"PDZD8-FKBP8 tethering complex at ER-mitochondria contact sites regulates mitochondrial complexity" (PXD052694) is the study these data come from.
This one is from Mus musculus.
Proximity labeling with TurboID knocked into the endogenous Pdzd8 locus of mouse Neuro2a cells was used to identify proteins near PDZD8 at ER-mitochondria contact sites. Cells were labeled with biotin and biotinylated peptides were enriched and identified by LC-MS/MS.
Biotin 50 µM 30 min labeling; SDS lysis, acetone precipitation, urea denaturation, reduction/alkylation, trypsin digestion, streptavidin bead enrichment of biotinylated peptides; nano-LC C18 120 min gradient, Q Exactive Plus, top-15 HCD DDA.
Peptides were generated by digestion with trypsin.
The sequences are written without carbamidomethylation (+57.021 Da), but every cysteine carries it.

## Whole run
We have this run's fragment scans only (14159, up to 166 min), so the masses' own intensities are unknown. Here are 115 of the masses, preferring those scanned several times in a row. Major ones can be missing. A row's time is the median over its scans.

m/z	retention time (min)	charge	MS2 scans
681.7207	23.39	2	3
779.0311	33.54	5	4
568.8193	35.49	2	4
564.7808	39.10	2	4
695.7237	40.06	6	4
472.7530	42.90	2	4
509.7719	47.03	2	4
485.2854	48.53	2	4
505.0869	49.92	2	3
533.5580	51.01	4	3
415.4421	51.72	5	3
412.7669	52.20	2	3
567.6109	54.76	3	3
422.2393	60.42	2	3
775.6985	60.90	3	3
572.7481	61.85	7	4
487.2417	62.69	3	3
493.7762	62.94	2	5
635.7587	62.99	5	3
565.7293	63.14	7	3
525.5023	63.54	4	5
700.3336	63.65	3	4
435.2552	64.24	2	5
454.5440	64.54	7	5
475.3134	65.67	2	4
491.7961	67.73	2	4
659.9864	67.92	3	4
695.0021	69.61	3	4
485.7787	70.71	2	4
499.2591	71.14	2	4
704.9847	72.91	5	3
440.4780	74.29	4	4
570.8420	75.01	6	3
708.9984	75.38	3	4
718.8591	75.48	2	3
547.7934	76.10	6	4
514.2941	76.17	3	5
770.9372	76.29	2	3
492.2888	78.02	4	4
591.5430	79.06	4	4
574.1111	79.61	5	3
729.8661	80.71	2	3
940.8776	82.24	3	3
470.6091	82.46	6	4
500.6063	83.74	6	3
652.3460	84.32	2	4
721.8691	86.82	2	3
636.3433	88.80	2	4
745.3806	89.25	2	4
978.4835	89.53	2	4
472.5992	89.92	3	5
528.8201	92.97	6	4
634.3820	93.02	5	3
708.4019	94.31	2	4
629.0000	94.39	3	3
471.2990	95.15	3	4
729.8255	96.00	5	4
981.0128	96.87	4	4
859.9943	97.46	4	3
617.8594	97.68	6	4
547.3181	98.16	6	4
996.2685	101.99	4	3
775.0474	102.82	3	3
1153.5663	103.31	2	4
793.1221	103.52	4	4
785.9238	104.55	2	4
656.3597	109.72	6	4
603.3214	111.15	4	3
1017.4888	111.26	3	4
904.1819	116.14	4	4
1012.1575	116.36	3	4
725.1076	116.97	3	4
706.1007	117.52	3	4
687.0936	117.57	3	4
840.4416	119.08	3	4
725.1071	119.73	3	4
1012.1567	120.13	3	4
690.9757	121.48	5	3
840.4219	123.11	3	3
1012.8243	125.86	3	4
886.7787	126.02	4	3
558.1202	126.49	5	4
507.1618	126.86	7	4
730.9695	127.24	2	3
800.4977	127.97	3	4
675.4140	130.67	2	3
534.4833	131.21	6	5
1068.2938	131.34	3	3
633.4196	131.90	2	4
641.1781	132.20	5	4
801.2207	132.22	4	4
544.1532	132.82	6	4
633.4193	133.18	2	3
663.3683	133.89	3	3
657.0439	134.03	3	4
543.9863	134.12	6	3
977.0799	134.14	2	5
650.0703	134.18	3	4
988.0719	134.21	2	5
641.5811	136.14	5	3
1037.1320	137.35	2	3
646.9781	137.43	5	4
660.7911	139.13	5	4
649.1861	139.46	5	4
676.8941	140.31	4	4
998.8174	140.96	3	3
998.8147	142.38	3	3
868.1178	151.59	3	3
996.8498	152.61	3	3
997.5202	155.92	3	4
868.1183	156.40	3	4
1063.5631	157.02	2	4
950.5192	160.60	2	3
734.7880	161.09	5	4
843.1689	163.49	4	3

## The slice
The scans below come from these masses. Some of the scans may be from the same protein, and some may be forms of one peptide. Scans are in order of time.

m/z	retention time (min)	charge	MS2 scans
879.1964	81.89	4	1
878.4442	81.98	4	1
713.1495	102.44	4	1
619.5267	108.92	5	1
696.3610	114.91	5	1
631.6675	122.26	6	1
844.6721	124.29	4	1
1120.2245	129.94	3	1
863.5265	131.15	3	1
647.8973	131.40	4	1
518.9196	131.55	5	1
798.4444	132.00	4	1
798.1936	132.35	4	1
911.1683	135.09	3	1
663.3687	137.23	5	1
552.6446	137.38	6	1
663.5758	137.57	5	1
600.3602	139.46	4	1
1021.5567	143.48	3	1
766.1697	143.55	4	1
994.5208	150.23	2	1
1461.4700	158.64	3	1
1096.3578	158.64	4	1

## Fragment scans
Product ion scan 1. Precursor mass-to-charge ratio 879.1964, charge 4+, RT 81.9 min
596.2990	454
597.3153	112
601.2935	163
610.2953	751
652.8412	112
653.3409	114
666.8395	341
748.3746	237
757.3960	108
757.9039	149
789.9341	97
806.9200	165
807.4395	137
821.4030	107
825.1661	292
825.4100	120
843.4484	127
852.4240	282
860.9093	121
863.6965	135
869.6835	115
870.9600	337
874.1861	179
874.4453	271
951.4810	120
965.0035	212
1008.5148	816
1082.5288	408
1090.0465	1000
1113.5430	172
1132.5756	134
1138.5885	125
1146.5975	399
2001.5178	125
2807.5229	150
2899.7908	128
Peptide call: VDYNRLGYTHLYSSTQVSVRPLQHTQYER isolated at M+3
Certainty: 90%
Ion assignments:
| m/z | ion |
|---|---|
| 1090.0465 | y18 2+ |
| 1008.5148 | y17 2+ |
| 610.2953 | b10 2+ |
| 1082.5288 | b9 |
| 1146.5975 | y19 2+ |
| 666.8395 | b11 2+ |
| 870.9600 | y14 2+ |
| 748.3746 | b12 2+ |
| 965.0035 | y16 2+ |
| 874.1861 | precursor-NH3 4+ |
| 806.9200 | y13 2+ |
| 601.2935 | b10-H2O 2+ |
| 757.9039 | y12 2+ isotope |
| 757.3960 | y12 2+ |

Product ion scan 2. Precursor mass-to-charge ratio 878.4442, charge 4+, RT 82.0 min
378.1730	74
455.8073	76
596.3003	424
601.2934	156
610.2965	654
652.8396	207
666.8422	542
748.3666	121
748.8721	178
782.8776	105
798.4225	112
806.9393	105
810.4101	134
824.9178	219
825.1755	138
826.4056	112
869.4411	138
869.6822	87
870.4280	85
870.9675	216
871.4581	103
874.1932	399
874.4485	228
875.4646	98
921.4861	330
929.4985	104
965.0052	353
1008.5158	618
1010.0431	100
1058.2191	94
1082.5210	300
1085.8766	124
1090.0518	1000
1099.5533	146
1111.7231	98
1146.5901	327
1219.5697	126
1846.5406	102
Peptide call: VDYNRLGYTHLYSSTQVSVRPLQHTQYER
Certainty: 90%
Ion assignments:
| m/z | ion |
|---|---|
| 1090.0518 | y18 2+ |
| 610.2965 | b10 2+ |
| 1008.5158 | y17 2+ |
| 666.8422 | b11 2+ |
| 874.1932 | precursor-NH3 4+ |
| 965.0052 | y16 2+ |
| 921.4861 | y15 2+ |
| 1146.5901 | y19 2+ |
| 1082.5210 | b9 |
| 874.4485 | precursor-NH3 4+ isotope |
| 824.9178 | y27 4+ |
| 870.9675 | y14 2+ |
| 748.8721 | y12-NH3 2+ |
| 601.2934 | b10-H2O 2+ |
| 1099.5533 | y27 3+ |
| 825.1755 | y27 4+ isotope |
| 810.4101 | y20 3+ |
| 1219.5697 | b10 |
| 748.3666 | b12 2+ |
| 826.4056 | b14-H2O 2+ |
| 798.4225 | y13-NH3 2+ |
| 806.9393 | y13 2+ |
| 782.8776 | b13-H2O 2+ |
| 378.1730 | b3 |

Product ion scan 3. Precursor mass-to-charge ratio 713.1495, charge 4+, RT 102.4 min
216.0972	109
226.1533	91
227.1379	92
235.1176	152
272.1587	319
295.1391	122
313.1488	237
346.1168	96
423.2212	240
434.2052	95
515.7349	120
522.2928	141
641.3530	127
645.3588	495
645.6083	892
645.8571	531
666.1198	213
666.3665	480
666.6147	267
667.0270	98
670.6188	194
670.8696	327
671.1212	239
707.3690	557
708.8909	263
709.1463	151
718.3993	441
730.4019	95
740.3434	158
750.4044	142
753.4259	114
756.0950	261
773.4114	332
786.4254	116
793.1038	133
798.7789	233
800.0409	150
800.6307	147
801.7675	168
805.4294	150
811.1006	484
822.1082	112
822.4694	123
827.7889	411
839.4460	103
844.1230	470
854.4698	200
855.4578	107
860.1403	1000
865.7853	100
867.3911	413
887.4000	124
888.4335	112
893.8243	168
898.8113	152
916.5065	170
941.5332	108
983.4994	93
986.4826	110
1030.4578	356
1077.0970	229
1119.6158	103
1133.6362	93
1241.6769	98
Peptide call: GLTPSQIGVILRDSHGVAQVRFVTGNK
Certainty: 90%
Ion assignments:
| m/z | ion |
|---|---|
| 860.1403 | y24 3+ |
| 645.6083 | y24 4+ isotope |
| 645.8571 | y24 4+ 2nd isotope |
| 645.3588 | y24 4+ |
| 666.3665 | y18 3+ |
| 718.3993 | y20 3+ |
| 827.7889 | y23 3+ |
| 670.8696 | y25 4+ isotope |
| 272.1587 | b3 |
| 708.8909 | precursor-NH3 4+ |
| 756.0950 | y21 3+ |
| 671.1212 | y25 4+ 2nd isotope |
| 313.1488 | int PSQ |
| 798.7789 | y22 3+ |
| 1077.0970 | y20 2+ |
| 670.6188 | y25 4+ |
| 893.8243 | y25 3+ |
| 709.1463 | precursor-NH3 4+ isotope |
| 750.4044 | y14 2+ |
| 295.1391 | int PSQ-H2O |
| 1119.6158 | y10 |
| 1133.6362 | y21 2+ |

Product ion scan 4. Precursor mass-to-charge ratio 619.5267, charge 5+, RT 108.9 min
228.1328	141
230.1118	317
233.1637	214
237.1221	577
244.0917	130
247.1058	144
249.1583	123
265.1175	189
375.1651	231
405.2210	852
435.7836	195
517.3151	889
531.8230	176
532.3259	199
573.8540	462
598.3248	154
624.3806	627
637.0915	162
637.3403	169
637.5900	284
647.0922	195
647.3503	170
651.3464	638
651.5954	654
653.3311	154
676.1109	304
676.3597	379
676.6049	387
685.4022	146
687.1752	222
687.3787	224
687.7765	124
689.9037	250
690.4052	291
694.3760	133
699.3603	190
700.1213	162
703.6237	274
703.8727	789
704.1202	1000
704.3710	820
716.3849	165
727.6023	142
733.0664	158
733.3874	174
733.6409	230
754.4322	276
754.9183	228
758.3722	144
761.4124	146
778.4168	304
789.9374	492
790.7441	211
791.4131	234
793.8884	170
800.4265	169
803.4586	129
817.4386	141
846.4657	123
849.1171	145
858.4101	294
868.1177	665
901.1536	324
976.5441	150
Peptide call: YTQVGPDHNRSFIAEMTIYIKQLGRR
Certainty: 90%
Ion assignments:
| m/z | ion |
|---|---|
| 517.3151 | y8 2+ |
| 868.1177 | y22 3+ |
| 624.3806 | y10 2+ |
| 237.1221 | a2 |
| 789.9374 | y13 2+ |
| 573.8540 | y9 2+ |
| 901.1536 | y23 3+ |
| 778.4168 | y19 3+ |
| 858.4101 | b15 2+ |
| 690.4052 | y11 2+ isotope |
| 754.4322 | y12 2+ |
| 689.9037 | y11 2+ |
| 375.1651 | b3-H2O |
| 435.7836 | y7 2+ |
| 265.1175 | b2 |
| 793.8884 | b14 2+ |
| 849.1171 | y21 3+ |
| 758.3722 | b13 2+ |
| 247.1058 | b2-H2O |

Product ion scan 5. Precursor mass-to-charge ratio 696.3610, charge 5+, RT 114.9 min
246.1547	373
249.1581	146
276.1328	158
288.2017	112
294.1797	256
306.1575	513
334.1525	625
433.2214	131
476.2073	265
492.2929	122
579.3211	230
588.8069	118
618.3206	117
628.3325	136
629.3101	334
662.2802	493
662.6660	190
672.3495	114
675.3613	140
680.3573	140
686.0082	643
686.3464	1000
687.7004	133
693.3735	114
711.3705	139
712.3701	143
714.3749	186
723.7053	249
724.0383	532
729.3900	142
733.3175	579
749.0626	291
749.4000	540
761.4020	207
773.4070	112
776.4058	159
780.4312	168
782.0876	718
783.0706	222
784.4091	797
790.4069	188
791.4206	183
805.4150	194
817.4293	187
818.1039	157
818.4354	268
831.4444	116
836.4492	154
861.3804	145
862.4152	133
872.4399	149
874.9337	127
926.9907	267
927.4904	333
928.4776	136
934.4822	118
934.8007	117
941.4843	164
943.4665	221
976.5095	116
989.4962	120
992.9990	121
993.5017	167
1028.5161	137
Peptide call: LGYIHRNFAGNRFSDHVALLSVFQAWDDAR isolated at M+2
Certainty: 90%
Ion assignments:
| m/z | ion |
|---|---|
| 686.3464 | b18 3+ isotope |
| 686.0082 | b18 3+ |
| 733.3175 | y6 |
| 724.0383 | b19 3+ isotope |
| 662.2802 | y5 |
| 246.1547 | y2 |
| 629.3101 | b16 3+ |
| 476.2073 | y4 |
| 723.7053 | b19 3+ |
| 783.0706 | y20 3+ |
| 943.4665 | b16 2+ |
| 761.4020 | b20 3+ |
| 790.4069 | b21 3+ |
| 817.4293 | b14 2+ |
| 993.5017 | b17 2+ isotope |
| 276.1328 | int FAG |
| 836.4492 | b7-H2O |
| 861.3804 | y7 |
| 1028.5161 | b18 2+ |
| 874.9337 | b15 2+ |
| 992.9990 | b17 2+ |

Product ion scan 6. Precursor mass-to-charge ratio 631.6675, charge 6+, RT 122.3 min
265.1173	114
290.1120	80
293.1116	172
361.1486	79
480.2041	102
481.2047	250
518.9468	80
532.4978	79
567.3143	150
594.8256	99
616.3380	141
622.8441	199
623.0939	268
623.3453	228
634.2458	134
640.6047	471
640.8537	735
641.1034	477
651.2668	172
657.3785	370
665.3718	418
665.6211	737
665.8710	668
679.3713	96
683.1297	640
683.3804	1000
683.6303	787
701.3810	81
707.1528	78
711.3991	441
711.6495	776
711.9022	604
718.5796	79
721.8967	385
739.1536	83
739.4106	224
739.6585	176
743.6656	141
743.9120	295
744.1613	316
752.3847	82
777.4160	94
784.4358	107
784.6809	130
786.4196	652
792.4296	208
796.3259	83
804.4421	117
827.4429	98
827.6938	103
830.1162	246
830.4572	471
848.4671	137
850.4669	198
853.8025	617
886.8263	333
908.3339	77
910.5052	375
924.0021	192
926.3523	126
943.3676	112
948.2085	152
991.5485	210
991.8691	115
Peptide call: YSQTGNYELAVALSRWVFKEEGVLRVGPVSHHR
Certainty: 90%
Ion assignments:
| m/z | ion |
|---|---|
| 786.4196 | y14 2+ |
| 853.8025 | y22 3+ |
| 830.4572 | y21 3+ isotope |
| 721.8967 | y13 2+ |
| 910.5052 | y24 3+ |
| 657.3785 | y12 2+ |
| 886.8263 | y23 3+ |
| 830.1162 | y21 3+ |
| 792.4296 | y20 3+ |
| 850.4669 | y15 2+ |
| 924.0021 | y16 2+ |
| 651.2668 | b6 |
| 567.3143 | y15 3+ |
| 616.3380 | y16 3+ |
| 634.2458 | b6-NH3 |
| 926.3523 | b8-NH3 |
| 943.3676 | b8 |
| 480.2041 | b4 |
| 777.4160 | y14-H2O 2+ |
| 796.3259 | b7-H2O |
| 361.1486 | b3-H2O |

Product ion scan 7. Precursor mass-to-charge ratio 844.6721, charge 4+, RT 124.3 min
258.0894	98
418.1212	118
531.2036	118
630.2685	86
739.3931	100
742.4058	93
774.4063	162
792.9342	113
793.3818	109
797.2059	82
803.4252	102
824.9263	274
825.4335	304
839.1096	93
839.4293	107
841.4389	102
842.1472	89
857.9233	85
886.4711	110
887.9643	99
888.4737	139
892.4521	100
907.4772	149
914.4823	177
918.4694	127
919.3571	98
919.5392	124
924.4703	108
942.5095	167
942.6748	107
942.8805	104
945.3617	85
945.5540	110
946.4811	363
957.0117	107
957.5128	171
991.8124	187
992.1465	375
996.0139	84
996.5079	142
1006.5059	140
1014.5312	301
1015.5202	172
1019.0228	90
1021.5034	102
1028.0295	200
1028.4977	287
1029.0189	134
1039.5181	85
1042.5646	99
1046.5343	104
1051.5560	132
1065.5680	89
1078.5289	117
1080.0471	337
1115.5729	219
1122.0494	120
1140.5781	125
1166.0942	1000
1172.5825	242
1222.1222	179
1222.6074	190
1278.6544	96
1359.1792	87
Peptide call: LVTSPCCIVTSTYGWTANMERIM(ox)KAQALR isolated at M+2
Certainty: 60%
Alternatives: LVTSPCCIVTSTYGWTANM(ox)ERIMKAQALR isolated at M+2 - 30%
Ion assignments (first sequence):
| m/z | ion |
|---|---|
| 992.1465 | y25 3+ isotope |
| 946.4811 | y16 2+ |
| 825.4335 | y14 2+ isotope |
| 824.9263 | y14 2+ |
| 1172.5825 | y20 2+ |
| 1028.0295 | y17 2+ |
| 991.8124 | y25 3+ |
| 1222.1222 | y21 2+ |
| 914.4823 | y16-CH4SO 2+ |
| 774.4063 | y13 2+ |
| 996.5079 | y17-CH4SO 2+ isotope |
| 1140.5781 | y20-CH4SO 2+ |
| 1122.0494 | y19 2+ |
| 418.1212 | int PCC |
| 531.2036 | int PCCI |
| 1078.5289 | y18 2+ |
| 792.9342 | y14-CH4SO 2+ |
| 1046.5343 | y18-CH4SO 2+ |
| 1278.6544 | y22 2+ |
| 742.4058 | y13-CH4SO 2+ |
| 1019.0228 | y17-H2O 2+ |
| 630.2685 | int PCCIV |
| 996.0139 | y17-CH4SO 2+ |

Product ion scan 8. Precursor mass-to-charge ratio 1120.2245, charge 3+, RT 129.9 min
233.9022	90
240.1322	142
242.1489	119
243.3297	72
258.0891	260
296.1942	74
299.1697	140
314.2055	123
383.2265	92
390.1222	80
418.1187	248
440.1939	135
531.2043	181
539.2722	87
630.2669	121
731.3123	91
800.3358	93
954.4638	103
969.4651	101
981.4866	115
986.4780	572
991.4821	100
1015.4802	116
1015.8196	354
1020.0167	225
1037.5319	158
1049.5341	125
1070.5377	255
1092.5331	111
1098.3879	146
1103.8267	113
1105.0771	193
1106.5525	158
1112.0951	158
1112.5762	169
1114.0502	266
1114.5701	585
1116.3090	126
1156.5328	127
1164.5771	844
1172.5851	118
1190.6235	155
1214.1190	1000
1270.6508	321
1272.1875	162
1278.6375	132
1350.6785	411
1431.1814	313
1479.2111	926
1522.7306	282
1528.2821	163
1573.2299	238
Peptide call: LVTSPCCIVTSTYGWTANMERIMKAQALR isolated at M+1
Certainty: 90%
Ion assignments:
| m/z | ion |
|---|---|
| 1214.1190 | y21 2+ |
| 1479.2111 | y25 2+ |
| 1164.5771 | y20 2+ |
| 1350.6785 | y23 2+ |
| 1015.8196 | y26 3+ isotope |
| 1270.6508 | y22 2+ |
| 1522.7306 | y26 2+ |
| 1114.0502 | y19 2+ |
| 258.0891 | int PC |
| 1070.5377 | y18 2+ |
| 418.1187 | int PCC |
| 1573.2299 | y27 2+ |
| 1020.0167 | y17 2+ |
| 531.2043 | int PCCI |
| 314.2055 | b3 |
| 630.2669 | int PCCIV |
| 1015.4802 | y26 3+ |
| 800.3358 | b7-H2O |
| 383.2265 | b4-H2O |
| 296.1942 | b3-H2O |

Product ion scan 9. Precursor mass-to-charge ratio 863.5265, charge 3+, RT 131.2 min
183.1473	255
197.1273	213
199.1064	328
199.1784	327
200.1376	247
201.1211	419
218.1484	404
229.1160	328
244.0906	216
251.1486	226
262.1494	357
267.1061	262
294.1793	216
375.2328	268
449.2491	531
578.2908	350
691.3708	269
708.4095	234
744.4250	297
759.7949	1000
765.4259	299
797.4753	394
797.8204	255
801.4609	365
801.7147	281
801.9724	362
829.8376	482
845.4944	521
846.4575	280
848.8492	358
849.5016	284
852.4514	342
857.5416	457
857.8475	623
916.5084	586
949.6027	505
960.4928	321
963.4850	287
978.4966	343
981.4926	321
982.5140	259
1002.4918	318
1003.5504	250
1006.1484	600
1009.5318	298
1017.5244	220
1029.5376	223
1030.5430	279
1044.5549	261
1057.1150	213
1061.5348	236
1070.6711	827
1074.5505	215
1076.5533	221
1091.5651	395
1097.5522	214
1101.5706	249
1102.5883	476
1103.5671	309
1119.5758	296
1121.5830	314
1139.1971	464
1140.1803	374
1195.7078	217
Peptide call: TPLHEIALSIKLLRLGGIGQFLAK
Certainty: 90%
Ion assignments:
| m/z | ion |
|---|---|
| 759.7949 | y21 3+ |
| 1070.6711 | y20 2+ |
| 857.8475 | precursor-NH3 3+ |
| 1006.1484 | y19 2+ |
| 449.2491 | b4 |
| 949.6027 | y18 2+ |
| 829.8376 | y23 3+ |
| 1139.1971 | y21 2+ |
| 857.5416 | y16 2+ |
| 201.1211 | y2-NH3 |
| 218.1484 | y2 |
| 578.2908 | b5 |
| 199.1064 | b2 |
| 691.3708 | b6 |
| 200.1376 | y2-H2O |
| 294.1793 | b3-H2O |

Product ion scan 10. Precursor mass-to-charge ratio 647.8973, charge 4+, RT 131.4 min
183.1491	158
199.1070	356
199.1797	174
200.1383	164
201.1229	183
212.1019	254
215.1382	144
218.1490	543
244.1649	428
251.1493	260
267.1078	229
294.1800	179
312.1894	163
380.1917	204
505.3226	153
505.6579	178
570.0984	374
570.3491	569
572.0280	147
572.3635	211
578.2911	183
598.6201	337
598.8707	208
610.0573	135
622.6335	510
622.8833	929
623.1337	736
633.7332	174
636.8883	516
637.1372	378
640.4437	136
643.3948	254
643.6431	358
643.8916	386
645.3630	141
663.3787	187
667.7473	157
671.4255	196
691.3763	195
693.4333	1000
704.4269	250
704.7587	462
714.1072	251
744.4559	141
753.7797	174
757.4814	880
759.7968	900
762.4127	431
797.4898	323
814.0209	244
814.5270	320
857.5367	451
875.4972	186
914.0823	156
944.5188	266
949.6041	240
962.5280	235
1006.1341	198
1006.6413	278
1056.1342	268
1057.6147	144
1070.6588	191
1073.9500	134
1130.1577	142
Same neutral mass as scan 9, in a different charge state and at about the same time. The peaks in common include scan 9's b5, b6, y2, y16 2+, y18 2+, y19 2+, y20 2+ and y21 3+.
Peptide call: TPLHEIALSIKLLRLGGIGQFLAK
Certainty: 99%
Ion assignments:
| m/z | ion |
|---|---|
| 693.4333 | y13 2+ |
| 622.8833 | y23 4+ isotope |
| 759.7968 | y21 3+ |
| 757.4814 | y14 2+ |
| 623.1337 | y23 4+ 2nd isotope |
| 570.3491 | y21 4+ isotope |
| 218.1490 | y2 |
| 636.8883 | y12 2+ |
| 622.6335 | y23 4+ |
| 704.7587 | b20 3+ isotope |
| 857.5367 | y16 2+ |
| 762.4127 | b7 |
| 643.8916 | precursor-NH3 4+ isotope |
| 570.0984 | y21 4+ |
| 643.6431 | precursor-NH3 4+ |
| 199.1070 | b2 |
| 797.4898 | y22 3+ |
| 814.5270 | y15 2+ isotope |
| 1006.6413 | y19 2+ isotope |
| 1056.1342 | b20 2+ |
| 944.5188 | b9-H2O |
| 251.1493 | int LH |
| 643.3948 | precursor-H2O 4+ |
| 714.1072 | y20 3+ |
| 704.4269 | b20 3+ |
| 814.0209 | y15 2+ |
| 949.6041 | y18 2+ |
| 962.5280 | b9 |
| 267.1078 | int HE |
| 572.3635 | y16 3+ isotope |
| 380.1917 | int LHE |
| 1006.1341 | y19 2+ |
| 691.3763 | b6 |
| 1070.6588 | y20 2+ |
| 663.3787 | y6 |
| 875.4972 | b8 |
| 578.2911 | b5 |
| 201.1229 | y2-NH3 |
| 294.1800 | b3-H2O |
| 505.6579 | y14 3+ isotope |
| 200.1383 | y2-H2O |
| 312.1894 | b3 |
| 914.0823 | y17 2+ |
| 505.3226 | y14 3+ |
| 572.0280 | y16 3+ |

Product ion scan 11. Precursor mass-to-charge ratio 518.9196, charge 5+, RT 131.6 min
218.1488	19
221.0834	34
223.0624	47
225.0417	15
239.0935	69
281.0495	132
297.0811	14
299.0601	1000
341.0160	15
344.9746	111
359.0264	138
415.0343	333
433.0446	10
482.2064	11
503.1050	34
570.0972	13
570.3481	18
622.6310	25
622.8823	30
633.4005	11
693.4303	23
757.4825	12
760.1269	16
Peptide call: TPLHEIALSIKLLRLGGIGQFLAK isolated at M+2
Certainty: 60%
Alternatives: another sequence or form - 40%
Ion assignments:
| m/z | ion |
|---|---|
| 693.4303 | y13 2+ |
| 218.1488 | y2 |
| 757.4825 | y14 2+ |
| 633.4005 | y18 3+ |

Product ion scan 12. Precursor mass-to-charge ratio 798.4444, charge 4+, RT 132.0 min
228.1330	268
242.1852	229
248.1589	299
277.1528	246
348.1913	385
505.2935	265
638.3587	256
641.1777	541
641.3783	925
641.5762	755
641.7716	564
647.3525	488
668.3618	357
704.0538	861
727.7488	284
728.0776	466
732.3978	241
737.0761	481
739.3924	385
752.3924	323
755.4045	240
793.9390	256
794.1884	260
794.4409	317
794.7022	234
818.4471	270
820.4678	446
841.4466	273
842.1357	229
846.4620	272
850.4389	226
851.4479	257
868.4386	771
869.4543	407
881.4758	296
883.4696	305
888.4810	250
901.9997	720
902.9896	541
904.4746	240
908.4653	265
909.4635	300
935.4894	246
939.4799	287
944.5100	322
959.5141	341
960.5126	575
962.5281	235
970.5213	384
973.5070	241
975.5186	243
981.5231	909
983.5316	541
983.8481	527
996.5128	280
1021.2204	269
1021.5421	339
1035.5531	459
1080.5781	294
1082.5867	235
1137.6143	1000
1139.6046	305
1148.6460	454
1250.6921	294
Peptide call: KLAAQSCALSLVRQLYHLGVIEAYSGLTK isolated at M+1
Certainty: 90%
Ion assignments:
| m/z | ion |
|---|---|
| 1137.6143 | y11 |
| 981.5231 | y9 |
| 704.0538 | b19 3+ |
| 868.4386 | y8 |
| 901.9997 | b16 2+ |
| 983.5316 | y27 3+ |
| 647.3525 | b17 3+ |
| 737.0761 | b20 3+ |
| 820.4678 | b15 2+ |
| 739.3924 | y7 |
| 970.5213 | b17 2+ |
| 668.3618 | y6 |
| 794.4409 | precursor-NH3 4+ 2nd isotope |
| 248.1589 | y2 |
| 1080.5781 | y10 |
| 1250.6921 | y12 |
| 1021.2204 | y28 3+ |
| 505.2935 | y5 |
| 794.1884 | precursor-NH3 4+ isotope |
| 851.4479 | y8-H2O isotope |
| 793.9390 | precursor-NH3 4+ |
| 755.4045 | b14-NH3 2+ |
| 242.1852 | b2 |
| 850.4389 | y8-H2O |

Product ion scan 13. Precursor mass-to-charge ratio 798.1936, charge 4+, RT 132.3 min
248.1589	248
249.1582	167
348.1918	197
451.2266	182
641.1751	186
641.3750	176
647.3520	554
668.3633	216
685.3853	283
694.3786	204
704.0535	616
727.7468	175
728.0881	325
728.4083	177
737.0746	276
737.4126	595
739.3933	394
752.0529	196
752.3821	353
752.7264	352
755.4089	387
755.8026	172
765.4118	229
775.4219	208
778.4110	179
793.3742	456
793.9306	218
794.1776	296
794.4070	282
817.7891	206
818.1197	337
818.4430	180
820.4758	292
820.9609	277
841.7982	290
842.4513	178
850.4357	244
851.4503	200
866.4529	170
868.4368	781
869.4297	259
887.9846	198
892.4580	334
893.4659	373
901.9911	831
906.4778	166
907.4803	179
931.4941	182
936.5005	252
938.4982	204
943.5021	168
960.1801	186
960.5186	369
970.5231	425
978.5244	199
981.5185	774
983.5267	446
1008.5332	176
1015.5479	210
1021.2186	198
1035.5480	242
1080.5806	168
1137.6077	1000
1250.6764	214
Peptide call: KLAAQSCALSLVRQLYHLGVIEAYSGLTK
Certainty: 99%
Ion assignments:
| m/z | ion |
|---|---|
| 1137.6077 | y11 |
| 901.9911 | b16 2+ |
| 868.4368 | y8 |
| 981.5185 | y9 |
| 704.0535 | b19 3+ |
| 737.4126 | b20 3+ isotope |
| 647.3520 | b17 3+ |
| 983.5267 | y27 3+ |
| 970.5231 | b17 2+ |
| 739.3933 | y7 |
| 755.4089 | b14-NH3 2+ |
| 893.4659 | y24 3+ |
| 818.1197 | b22 3+ isotope |
| 794.1776 | precursor-NH3 4+ isotope |
| 820.4758 | b15 2+ |
| 685.3853 | y13-H2O 2+ |
| 737.0746 | b20 3+ |
| 248.1589 | y2 |
| 850.4357 | y8-H2O |
| 793.9306 | precursor-NH3 4+ |
| 668.3633 | y6 |
| 1250.6764 | y12 |
| 1015.5479 | y18-NH3 2+ |
| 817.7891 | b22 3+ |
| 694.3786 | y13 2+ |
| 1021.2186 | y28 3+ |
| 1080.5806 | y10 |
| 943.5021 | b9 |

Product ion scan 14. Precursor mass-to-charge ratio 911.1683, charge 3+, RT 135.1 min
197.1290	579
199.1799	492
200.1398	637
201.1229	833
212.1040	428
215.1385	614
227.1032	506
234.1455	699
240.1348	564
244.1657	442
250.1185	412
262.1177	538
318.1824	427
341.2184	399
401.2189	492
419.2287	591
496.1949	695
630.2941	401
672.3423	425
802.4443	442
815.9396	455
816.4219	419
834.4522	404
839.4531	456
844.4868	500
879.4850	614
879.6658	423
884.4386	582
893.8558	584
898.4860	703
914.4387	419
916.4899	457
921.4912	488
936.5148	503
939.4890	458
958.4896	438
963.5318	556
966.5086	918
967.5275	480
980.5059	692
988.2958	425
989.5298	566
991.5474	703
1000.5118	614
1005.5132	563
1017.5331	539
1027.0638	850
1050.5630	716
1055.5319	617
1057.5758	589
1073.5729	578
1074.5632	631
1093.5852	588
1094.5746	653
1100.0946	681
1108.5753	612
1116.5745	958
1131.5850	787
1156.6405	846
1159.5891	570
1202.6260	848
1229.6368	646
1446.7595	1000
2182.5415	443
Peptide call: GLFTLFAGHLVKPFADTLNQVNISK isolated at M+1
Certainty: 90%
Ion assignments:
| m/z | ion |
|---|---|
| 1446.7595 | y13 |
| 1202.6260 | y11 |
| 1156.6405 | b11 |
| 1131.5850 | y10 |
| 898.4860 | y8-NH3 |
| 234.1455 | y2 |
| 1100.0946 | y20 2+ |
| 419.2287 | b4 |
| 1057.5758 | b10 |
| 401.2189 | b4-H2O |
| 802.4443 | y7 |
| 318.1824 | b3 |

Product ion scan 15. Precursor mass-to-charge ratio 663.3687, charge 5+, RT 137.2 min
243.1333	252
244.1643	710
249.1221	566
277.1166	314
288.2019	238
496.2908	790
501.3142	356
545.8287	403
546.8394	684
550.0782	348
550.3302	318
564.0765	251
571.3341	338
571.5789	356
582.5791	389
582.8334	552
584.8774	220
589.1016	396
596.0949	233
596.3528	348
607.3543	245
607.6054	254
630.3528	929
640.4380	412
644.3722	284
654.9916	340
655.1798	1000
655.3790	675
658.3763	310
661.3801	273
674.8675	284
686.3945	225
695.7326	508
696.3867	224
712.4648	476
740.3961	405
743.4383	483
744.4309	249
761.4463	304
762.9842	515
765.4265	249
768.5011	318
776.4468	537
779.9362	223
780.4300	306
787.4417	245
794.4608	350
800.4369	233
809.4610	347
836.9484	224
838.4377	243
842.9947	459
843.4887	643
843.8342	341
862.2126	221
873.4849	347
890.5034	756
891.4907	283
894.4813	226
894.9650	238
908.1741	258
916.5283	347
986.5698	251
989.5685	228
Peptide call: FESILPRPHASIMFCTVGVLLRKLEAGIR isolated at M+2
Certainty: 90%
Ion assignments:
| m/z | ion |
|---|---|
| 843.4887 | y15 2+ isotope |
| 249.1221 | a2 |
| 762.9842 | y14 2+ |
| 712.4648 | y13 2+ |
| 842.9947 | y15 2+ |
| 740.3961 | b13 2+ |
| 916.5283 | y16 2+ |
| 277.1166 | b2 |
| 658.3763 | y6 |
| 674.8675 | b12 2+ |
| 288.2019 | y2 |
| 584.8774 | y10 2+ |

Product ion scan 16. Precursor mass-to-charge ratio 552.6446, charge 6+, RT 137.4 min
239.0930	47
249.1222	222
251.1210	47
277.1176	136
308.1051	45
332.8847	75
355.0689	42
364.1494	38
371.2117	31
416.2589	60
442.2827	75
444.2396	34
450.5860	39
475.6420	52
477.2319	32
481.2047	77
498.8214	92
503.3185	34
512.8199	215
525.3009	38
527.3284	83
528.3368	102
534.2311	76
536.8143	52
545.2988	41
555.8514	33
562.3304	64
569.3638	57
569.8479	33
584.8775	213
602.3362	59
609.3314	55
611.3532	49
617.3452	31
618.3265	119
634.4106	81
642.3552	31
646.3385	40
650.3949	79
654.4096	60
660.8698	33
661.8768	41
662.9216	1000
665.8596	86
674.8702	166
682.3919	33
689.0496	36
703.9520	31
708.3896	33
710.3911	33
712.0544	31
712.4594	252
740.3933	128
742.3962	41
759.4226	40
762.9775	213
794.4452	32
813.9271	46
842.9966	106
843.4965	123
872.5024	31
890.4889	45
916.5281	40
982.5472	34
Peptide call: FESILPRPHASIMFCTVGVLLRKLEAGIR
Certainty: 99%
Ion assignments:
| m/z | ion |
|---|---|
| 662.9216 | y12 2+ |
| 712.4594 | y13 2+ |
| 249.1222 | a2 |
| 762.9775 | y14 2+ |
| 584.8775 | y10 2+ |
| 674.8702 | b12 2+ |
| 277.1176 | b2 |
| 740.3933 | b13 2+ |
| 843.4965 | y15 2+ isotope |
| 618.3265 | b11 2+ |
| 842.9966 | y15 2+ |
| 528.3368 | y9 2+ |
| 665.8596 | b12-H2O 2+ |
| 527.3284 | int RKLE |
| 634.4106 | y11 2+ |
| 442.2827 | y12 3+ |
| 562.3304 | y15 3+ |
| 654.4096 | y12-NH3 2+ |
| 416.2589 | y4 |
| 611.3532 | y16 3+ |
| 813.9271 | b14 2+ |
| 308.1051 | int FC |
| 545.2988 | y5 |
| 646.3385 | int PRPHAS |
| 916.5281 | y16 2+ |
| 364.1494 | b3 |
| 477.2319 | b4 |
| 703.9520 | y13-NH3 2+ |

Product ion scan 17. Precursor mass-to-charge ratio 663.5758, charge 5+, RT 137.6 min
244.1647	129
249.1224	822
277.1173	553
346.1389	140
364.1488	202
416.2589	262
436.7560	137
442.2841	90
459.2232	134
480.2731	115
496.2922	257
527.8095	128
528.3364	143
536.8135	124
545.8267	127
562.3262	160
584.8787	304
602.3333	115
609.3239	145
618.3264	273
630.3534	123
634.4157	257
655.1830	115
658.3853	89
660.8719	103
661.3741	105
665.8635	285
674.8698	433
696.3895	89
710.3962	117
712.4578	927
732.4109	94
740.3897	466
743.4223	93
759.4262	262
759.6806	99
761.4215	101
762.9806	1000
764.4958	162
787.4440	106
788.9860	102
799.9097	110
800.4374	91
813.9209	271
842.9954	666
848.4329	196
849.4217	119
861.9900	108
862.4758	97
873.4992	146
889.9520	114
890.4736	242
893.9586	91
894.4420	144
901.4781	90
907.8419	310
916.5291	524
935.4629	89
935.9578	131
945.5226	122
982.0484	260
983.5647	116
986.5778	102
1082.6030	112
Peptide call: FESILPRPHASIMFCTVGVLLRKLEAGIR isolated at M+3
Certainty: 99%
Ion assignments:
| m/z | ion |
|---|---|
| 762.9806 | y14 2+ |
| 712.4578 | y13 2+ |
| 249.1224 | a2 |
| 842.9954 | y15 2+ |
| 277.1173 | b2 |
| 916.5291 | y16 2+ |
| 740.3897 | b13 2+ |
| 674.8698 | b12 2+ |
| 907.8419 | y24 3+ |
| 584.8787 | y10 2+ |
| 665.8635 | b12-H2O 2+ |
| 618.3264 | b11 2+ |
| 813.9209 | b14 2+ |
| 416.2589 | y4 |
| 982.0484 | y17 2+ |
| 634.4157 | y11 2+ |
| 364.1488 | b3 |
| 609.3239 | b11-H2O 2+ |
| 528.3364 | y9 2+ |
| 346.1389 | b3-H2O |
| 459.2232 | b4-H2O |
| 935.9578 | b16-NH3 2+ |
| 442.2841 | y12 3+ |
| 935.4629 | b16-H2O 2+ |
| 658.3853 | y6 |

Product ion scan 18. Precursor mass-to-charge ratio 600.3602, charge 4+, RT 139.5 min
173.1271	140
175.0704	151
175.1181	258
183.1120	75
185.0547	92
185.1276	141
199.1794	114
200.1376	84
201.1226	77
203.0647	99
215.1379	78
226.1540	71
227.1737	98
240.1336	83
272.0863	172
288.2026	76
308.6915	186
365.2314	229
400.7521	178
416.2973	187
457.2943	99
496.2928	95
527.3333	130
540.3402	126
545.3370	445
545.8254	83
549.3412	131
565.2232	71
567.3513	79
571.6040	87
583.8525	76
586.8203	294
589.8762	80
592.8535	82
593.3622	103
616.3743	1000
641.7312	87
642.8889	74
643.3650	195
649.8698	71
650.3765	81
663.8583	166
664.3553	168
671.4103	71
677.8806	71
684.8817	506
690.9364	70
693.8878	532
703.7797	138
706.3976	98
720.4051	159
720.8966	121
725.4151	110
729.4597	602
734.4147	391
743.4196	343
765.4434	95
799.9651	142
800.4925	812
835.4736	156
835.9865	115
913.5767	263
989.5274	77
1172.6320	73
Peptide call: DSSPKVRFAALITVLALAEKLR
Certainty: 99%
Ion assignments:
| m/z | ion |
|---|---|
| 616.3743 | y5 |
| 800.4925 | y7 |
| 729.4597 | y6 |
| 693.8878 | b13 2+ |
| 684.8817 | b13-H2O 2+ |
| 545.3370 | y4 |
| 734.4147 | b14-H2O 2+ |
| 743.4196 | b14 2+ |
| 586.8203 | b11 2+ |
| 913.5767 | y8 |
| 175.1181 | y1 |
| 365.2314 | y6 2+ |
| 643.3650 | b12 2+ |
| 416.2973 | y3 |
| 308.6915 | y5 2+ |
| 400.7521 | y7 2+ |
| 272.0863 | b3-H2O |
| 835.4736 | b16 2+ |
| 175.0704 | a2 |
| 799.9651 | b15 2+ |
| 185.1276 | int AL |
| 173.1271 | int TV-CO |
| 703.7797 | y19 3+ |
| 527.3333 | y4-H2O |
| 199.1794 | int LI-CO |
| 203.0647 | b2 |
| 457.2943 | y8 2+ |
| 227.1737 | int LI |
| 185.0547 | b2-H2O |
| 571.6040 | y21 4+ |
| 200.1376 | y3-NH3 2+ |
| 215.1379 | int IT |
| 201.1226 | int TV |
| 288.2026 | y2 |
| 183.1120 | int TV-H2O |
| 1172.6320 | b11 |
| 226.1540 | int PK |

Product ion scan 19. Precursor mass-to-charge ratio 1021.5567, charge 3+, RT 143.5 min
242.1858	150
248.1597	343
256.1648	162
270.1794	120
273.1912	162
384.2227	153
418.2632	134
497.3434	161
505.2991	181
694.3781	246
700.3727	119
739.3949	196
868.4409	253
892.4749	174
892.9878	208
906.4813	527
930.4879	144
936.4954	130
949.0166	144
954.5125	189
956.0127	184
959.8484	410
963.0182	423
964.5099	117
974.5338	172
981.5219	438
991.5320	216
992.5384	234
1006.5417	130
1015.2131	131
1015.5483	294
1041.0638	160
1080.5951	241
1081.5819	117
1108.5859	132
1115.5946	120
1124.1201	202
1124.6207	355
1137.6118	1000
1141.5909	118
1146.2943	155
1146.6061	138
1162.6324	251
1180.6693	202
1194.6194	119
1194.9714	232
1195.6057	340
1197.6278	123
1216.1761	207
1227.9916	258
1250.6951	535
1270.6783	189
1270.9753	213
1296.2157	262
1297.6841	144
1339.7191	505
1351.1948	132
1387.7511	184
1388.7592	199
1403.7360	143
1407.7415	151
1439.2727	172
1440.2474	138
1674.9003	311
Peptide call: LAAQSCALSLVRQLYHLGVIEAYSGLTK isolated at M+1
Certainty: 99%
Ion assignments:
| m/z | ion |
|---|---|
| 1137.6118 | y11 |
| 1250.6951 | y12 |
| 906.4813 | b16 2+ |
| 1339.7191 | y24 2+ |
| 981.5219 | y9 |
| 963.0182 | b17 2+ |
| 959.8484 | y26 3+ |
| 1124.6207 | y20 2+ isotope |
| 248.1597 | y2 |
| 1674.9003 | b15 |
| 1015.5483 | precursor-NH3 3+ |
| 1296.2157 | y23 2+ |
| 868.4409 | y8 |
| 694.3781 | y13 2+ |
| 1080.5951 | y10 |
| 991.5320 | b18 2+ |
| 1216.1761 | y22 2+ |
| 1180.6693 | y21 2+ |
| 1124.1201 | y20 2+ |
| 1388.7592 | y13 isotope |
| 739.3949 | y7 |
| 954.5125 | b17-NH3 2+ |
| 1270.6783 | b12 |
| 1387.7511 | y13 |
| 505.2991 | y5 |
| 974.5338 | y17 2+ |
| 1439.2727 | y26 2+ |
| 256.1648 | b3 |
| 1041.0638 | b19 2+ |
| 384.2227 | b4 |
| 1407.7415 | b26 2+ |
| 1403.7360 | y25 2+ |
| 418.2632 | y4 |
| 1351.1948 | b25 2+ |
| 1015.2131 | precursor-H2O 3+ |
| 1197.6278 | b22 2+ |
| 1115.5946 | y20-NH3 2+ |
| 270.1794 | int LGV |
| 964.5099 | y9-NH3 |

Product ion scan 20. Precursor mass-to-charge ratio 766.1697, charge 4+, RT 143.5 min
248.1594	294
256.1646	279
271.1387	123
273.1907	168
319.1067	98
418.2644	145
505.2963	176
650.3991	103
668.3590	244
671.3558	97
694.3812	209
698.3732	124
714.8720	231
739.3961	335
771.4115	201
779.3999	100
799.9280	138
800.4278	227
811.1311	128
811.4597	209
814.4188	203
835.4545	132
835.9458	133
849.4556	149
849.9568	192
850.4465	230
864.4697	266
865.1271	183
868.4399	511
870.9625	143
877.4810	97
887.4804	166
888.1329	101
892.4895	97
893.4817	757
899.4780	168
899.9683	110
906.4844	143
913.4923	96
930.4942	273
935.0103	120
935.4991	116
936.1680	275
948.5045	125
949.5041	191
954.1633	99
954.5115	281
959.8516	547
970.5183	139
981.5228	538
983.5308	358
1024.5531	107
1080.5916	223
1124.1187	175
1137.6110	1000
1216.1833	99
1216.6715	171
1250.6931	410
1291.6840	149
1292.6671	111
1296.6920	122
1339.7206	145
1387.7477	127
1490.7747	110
Relative to scan 13, this peptide measures about 128.10 Da lighter. The peaks in common include that scan's y8, y9, y10, y11, y12, y13 2+, y24 3+ and y27 3+. Shifted by that mass, divided by the ion's charge: that scan's b17 2+ to 906.4844 (b16 2+ here).
Peptide call: LAAQSCALSLVRQLYHLGVIEAYSGLTK
Certainty: 99%
Ion assignments:
| m/z | ion |
|---|---|
| 1137.6110 | y11 |
| 893.4817 | y24 3+ |
| 959.8516 | y26 3+ |
| 981.5228 | y9 |
| 868.4399 | y8 |
| 1250.6931 | y12 |
| 983.5308 | y27 3+ |
| 739.3961 | y7 |
| 248.1594 | y2 |
| 954.5115 | b17-NH3 2+ |
| 256.1646 | b3 |
| 936.1680 | y25 3+ |
| 864.4697 | y23 3+ |
| 668.3590 | y6 |
| 1080.5916 | y10 |
| 694.3812 | y13 2+ |
| 811.4597 | y22 3+ isotope |
| 505.2963 | y5 |
| 1124.1187 | y20 2+ |
| 887.4804 | y16-H2O 2+ |
| 1339.7206 | y24 2+ |
| 418.2644 | y4 |
| 906.4844 | b16 2+ |
| 811.1311 | y22 3+ |
| 1387.7477 | y13 |
| 271.1387 | int AAQ |
| 1216.1833 | y22 2+ |
| 319.1067 | int SCA |

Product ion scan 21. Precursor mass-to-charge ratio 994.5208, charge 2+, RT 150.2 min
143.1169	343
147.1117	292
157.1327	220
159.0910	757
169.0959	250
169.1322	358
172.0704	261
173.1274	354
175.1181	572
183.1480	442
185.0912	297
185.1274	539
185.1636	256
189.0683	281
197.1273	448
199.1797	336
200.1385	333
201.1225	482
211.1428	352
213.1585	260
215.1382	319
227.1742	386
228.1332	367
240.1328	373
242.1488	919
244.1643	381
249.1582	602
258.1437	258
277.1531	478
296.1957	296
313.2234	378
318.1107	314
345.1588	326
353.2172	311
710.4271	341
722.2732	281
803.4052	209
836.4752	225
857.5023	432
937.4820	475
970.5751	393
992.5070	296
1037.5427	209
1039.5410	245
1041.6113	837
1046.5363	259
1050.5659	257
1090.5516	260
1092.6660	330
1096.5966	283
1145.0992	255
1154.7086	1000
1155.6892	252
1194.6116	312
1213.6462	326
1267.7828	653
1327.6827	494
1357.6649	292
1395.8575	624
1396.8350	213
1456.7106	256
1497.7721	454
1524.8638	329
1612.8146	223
Peptide call: YLVDGINYLLQMLNYR
Certainty: 99%
Ion assignments:
| m/z | ion |
|---|---|
| 249.1582 | a2 |
| 175.1181 | y1 |
| 1327.6827 | y10 |
| 277.1531 | b2 |
| 937.4820 | y7 |
| 1497.7721 | y12 |
| 1213.6462 | y9 |
| 1050.5659 | y8 |
| 1612.8146 | y13 |
Probable co-eluting peptide: GMEFEGAIIALFHLLATR [z=2] - b2 189.0683, b3 318.1107, y6 710.4271, b7 722.2732, y8 970.5751, y9 1041.6113, y11 1267.7828

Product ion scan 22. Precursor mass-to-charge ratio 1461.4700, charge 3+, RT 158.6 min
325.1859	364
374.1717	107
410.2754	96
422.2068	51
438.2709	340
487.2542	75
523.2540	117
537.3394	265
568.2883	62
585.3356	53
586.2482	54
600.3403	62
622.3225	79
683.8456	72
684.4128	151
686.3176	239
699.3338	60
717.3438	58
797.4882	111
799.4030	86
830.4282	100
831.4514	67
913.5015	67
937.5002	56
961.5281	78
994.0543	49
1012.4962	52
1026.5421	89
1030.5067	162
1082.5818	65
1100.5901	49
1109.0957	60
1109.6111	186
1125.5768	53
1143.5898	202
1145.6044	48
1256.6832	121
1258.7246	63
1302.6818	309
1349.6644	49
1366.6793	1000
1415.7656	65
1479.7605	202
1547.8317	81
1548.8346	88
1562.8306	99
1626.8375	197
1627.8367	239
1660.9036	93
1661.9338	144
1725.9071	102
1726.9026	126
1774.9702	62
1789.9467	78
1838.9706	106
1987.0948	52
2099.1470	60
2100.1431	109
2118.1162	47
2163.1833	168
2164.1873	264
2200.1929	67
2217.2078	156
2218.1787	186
Peptide call: ETPFELIEALLKYIETLNVPGAVLVFLPGWNLIYTM(ox)QK isolated at M+3
Certainty: 95%
Alternatives: ETPFELIEALLKYIETLN(deam)VPGAVLVFLPGWNLIYTM(ox)QK isolated at M+2 - 5%
Ion assignments (first sequence):
| m/z | ion |
|---|---|
| 1366.6793 | y11 |
| 325.1859 | int VPGA |
| 438.2709 | int PGAVL |
| 1302.6818 | y11-CH4SO |
| 537.3394 | int PGAVLV |
| 2164.1873 | y19 isotope |
| 1627.8367 | y13 isotope |
| 686.3176 | y5 |
| 1479.7605 | y12 |
| 1143.5898 | b10 |
| 1626.8375 | y13 |
| 2163.1833 | y19 |
| 1030.5067 | b9 |
| 2217.2078 | b19 |
| 1726.9026 | y14 isotope |
| 1256.6832 | b11 |
| 523.2540 | y4 |
| 2100.1431 | b18-H2O |
| 374.1717 | int PFE |
| 1838.9706 | y15 |
| 1725.9071 | y14 |
| 830.4282 | b7 |
| 1562.8306 | y13-CH4SO |
| 1660.9036 | b14 |
| 1026.5421 | y8 |
| 1548.8346 | b13 isotope |
| 799.4030 | y6 |
| 1547.8317 | b13 |
| 622.3225 | y5-CH4SO |
| 1789.9467 | b15 |
| 487.2542 | int PFEL |
| 683.8456 | y11 2+ |
| 2200.1929 | b19-NH3 |
| 1415.7656 | y12-CH4SO |
| 568.2883 | int PGWNL |
| 600.3403 | int PFELI |
| 1109.0957 | b19 2+ |
| 699.3338 | b6-H2O |
| 717.3438 | b6 |
| 937.5002 | b16-NH3 2+ |
| 586.2482 | b5-H2O |
| 1125.5768 | b10-H2O |
| 1012.4962 | b9-H2O |
| 1987.0948 | b17-NH3 |
| 422.2068 | y3 |
| 1100.5901 | b19-NH3 2+ |
| 1349.6644 | y11-NH3 |
| 2118.1162 | b18 |

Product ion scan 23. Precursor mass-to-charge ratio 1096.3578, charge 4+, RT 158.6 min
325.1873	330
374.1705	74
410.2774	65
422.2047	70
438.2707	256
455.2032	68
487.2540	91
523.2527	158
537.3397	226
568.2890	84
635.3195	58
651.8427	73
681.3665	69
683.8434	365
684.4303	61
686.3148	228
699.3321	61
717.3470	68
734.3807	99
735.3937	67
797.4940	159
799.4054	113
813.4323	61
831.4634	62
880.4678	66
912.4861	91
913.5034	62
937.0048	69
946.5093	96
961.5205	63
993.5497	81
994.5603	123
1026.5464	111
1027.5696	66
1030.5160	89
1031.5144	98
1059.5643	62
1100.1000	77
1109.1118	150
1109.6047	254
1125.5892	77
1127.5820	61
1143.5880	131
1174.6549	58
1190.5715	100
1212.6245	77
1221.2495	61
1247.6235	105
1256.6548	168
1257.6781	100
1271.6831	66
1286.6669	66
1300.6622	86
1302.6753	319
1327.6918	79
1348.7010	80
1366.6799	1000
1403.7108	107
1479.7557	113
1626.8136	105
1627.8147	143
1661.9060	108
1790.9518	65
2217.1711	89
Peptide call: ETPFELIEALLKYIETLNVPGAVLVFLPGWNLIYTM(ox)QK isolated at M+3
Certainty: 85%
Alternatives: ETPFELIEALLKYIETLN(deam)VPGAVLVFLPGWNLIYTM(ox)QK isolated at M+2 - 5%
Ion assignments (first sequence):
| m/z | ion |
|---|---|
| 1366.6799 | y11 |
| 683.8434 | y11 2+ |
| 325.1873 | int VPGA |
| 1302.6753 | y11-CH4SO |
| 438.2707 | int PGAVL |
| 1109.6047 | b19 2+ isotope |
| 686.3148 | y5 |
| 537.3397 | int PGAVLV |
| 1256.6548 | b11 |
| 523.2527 | y4 |
| 1109.1118 | b19 2+ |
| 1627.8147 | y13 isotope |
| 1143.5880 | b10 |
| 799.4054 | y6 |
| 1479.7557 | y12 |
| 1026.5464 | y8 |
| 1661.9060 | y14-CH4SO |
| 1626.8136 | y13 |
| 1031.5144 | b9 isotope |
| 912.4861 | y7 |
| 487.2540 | int PFEL |
| 2217.1711 | b19 |
| 1030.5160 | b9 |
| 568.2890 | int PGWNL |
| 993.5497 | b17-H2O 2+ |
| 1212.6245 | y9 |
| 1125.5892 | b10-H2O |
| 1100.1000 | b19-H2O 2+ |
| 374.1705 | int PFE |
| 651.8427 | y11-CH4SO 2+ |
| 422.2047 | y3 |
| 681.3665 | int PGWNLI |
| 937.0048 | b16-H2O 2+ |
| 717.3470 | b6 |
| 455.2032 | int PGWN |
| 1059.5643 | b18 2+ |
| 699.3321 | b6-H2O |
| 635.3195 | y10 2+ |

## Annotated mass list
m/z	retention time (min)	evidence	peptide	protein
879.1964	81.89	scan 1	VDYNRLGYTHLYSSTQVSVRPLQHTQYER isolated at M+3	Ddost
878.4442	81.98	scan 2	VDYNRLGYTHLYSSTQVSVRPLQHTQYER	Ddost
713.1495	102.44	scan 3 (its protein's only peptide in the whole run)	GLTPSQIGVILRDSHGVAQVRFVTGNK	Rps13 (rests on one peptide)
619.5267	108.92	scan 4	YTQVGPDHNRSFIAEMTIYIKQLGRR	Dhx9
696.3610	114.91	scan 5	LGYIHRNFAGNRFSDHVALLSVFQAWDDAR isolated at M+2	Dhx9
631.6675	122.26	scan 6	YSQTGNYELAVALSRWVFKEEGVLRVGPVSHHR	Ddost
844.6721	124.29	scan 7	LVTSPCCIVTSTYGWTANMERIM(ox)KAQALR isolated at M+2 (site uncertain)	Hsp90aa1
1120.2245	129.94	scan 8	LVTSPCCIVTSTYGWTANMERIMKAQALR isolated at M+1	Hsp90aa1
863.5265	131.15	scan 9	TPLHEIALSIKLLRLGGIGQFLAK	Dhx9
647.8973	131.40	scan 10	TPLHEIALSIKLLRLGGIGQFLAK	Dhx9
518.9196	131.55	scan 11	TPLHEIALSIKLLRLGGIGQFLAK isolated at M+2 (uncertain)	Dhx9, if the peptide is right
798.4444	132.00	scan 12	KLAAQSCALSLVRQLYHLGVIEAYSGLTK isolated at M+1	Dhx9
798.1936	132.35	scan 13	KLAAQSCALSLVRQLYHLGVIEAYSGLTK	Dhx9
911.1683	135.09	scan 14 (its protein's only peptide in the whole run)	GLFTLFAGHLVKPFADTLNQVNISK isolated at M+1	Heatr1 (rests on one peptide)
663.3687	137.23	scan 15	FESILPRPHASIMFCTVGVLLRKLEAGIR isolated at M+2	Dhx9
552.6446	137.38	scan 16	FESILPRPHASIMFCTVGVLLRKLEAGIR	Dhx9
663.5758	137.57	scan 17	FESILPRPHASIMFCTVGVLLRKLEAGIR isolated at M+3	Dhx9
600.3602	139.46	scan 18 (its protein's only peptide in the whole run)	DSSPKVRFAALITVLALAEKLR	Heatr1 (rests on one peptide)
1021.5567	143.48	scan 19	LAAQSCALSLVRQLYHLGVIEAYSGLTK isolated at M+1	Dhx9
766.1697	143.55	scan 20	LAAQSCALSLVRQLYHLGVIEAYSGLTK	Dhx9
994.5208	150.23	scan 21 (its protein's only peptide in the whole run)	YLVDGINYLLQMLNYR	Rimoc1 (rests on one peptide)
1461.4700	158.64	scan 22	ETPFELIEALLKYIETLNVPGAVLVFLPGWNLIYTM(ox)QK isolated at M+3	Dhx9
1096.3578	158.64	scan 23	ETPFELIEALLKYIETLNVPGAVLVFLPGWNLIYTM(ox)QK isolated at M+3	Dhx9

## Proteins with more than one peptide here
- Scans 1, 2 and 6: 2 peptides of Dolichyl-diphosphooligosaccharide--protein glycosyltransferase 48 kDa subunit (Ddost, O54734). These scans cover residues 268-300 and 377-405 of its 441 residues.
- Scans 4, 5, 9, 10, 12, 13, 15, 16, 17, 19, 20, 22 and 23: 7 peptides of ATP-dependent RNA helicase A (Dhx9, O70133). These scans cover residues 202-227, 238-266, 477-505, 633-670, 798-821 and 902-931 of its 1380 residues. Scan 11 may belong here too.
- Scans 14 and 18: 2 peptides of HEAT repeat-containing protein 1 (Heatr1, G3X9B1). These scans cover residues 1948-1972 and 2074-2095 of its 2143 residues.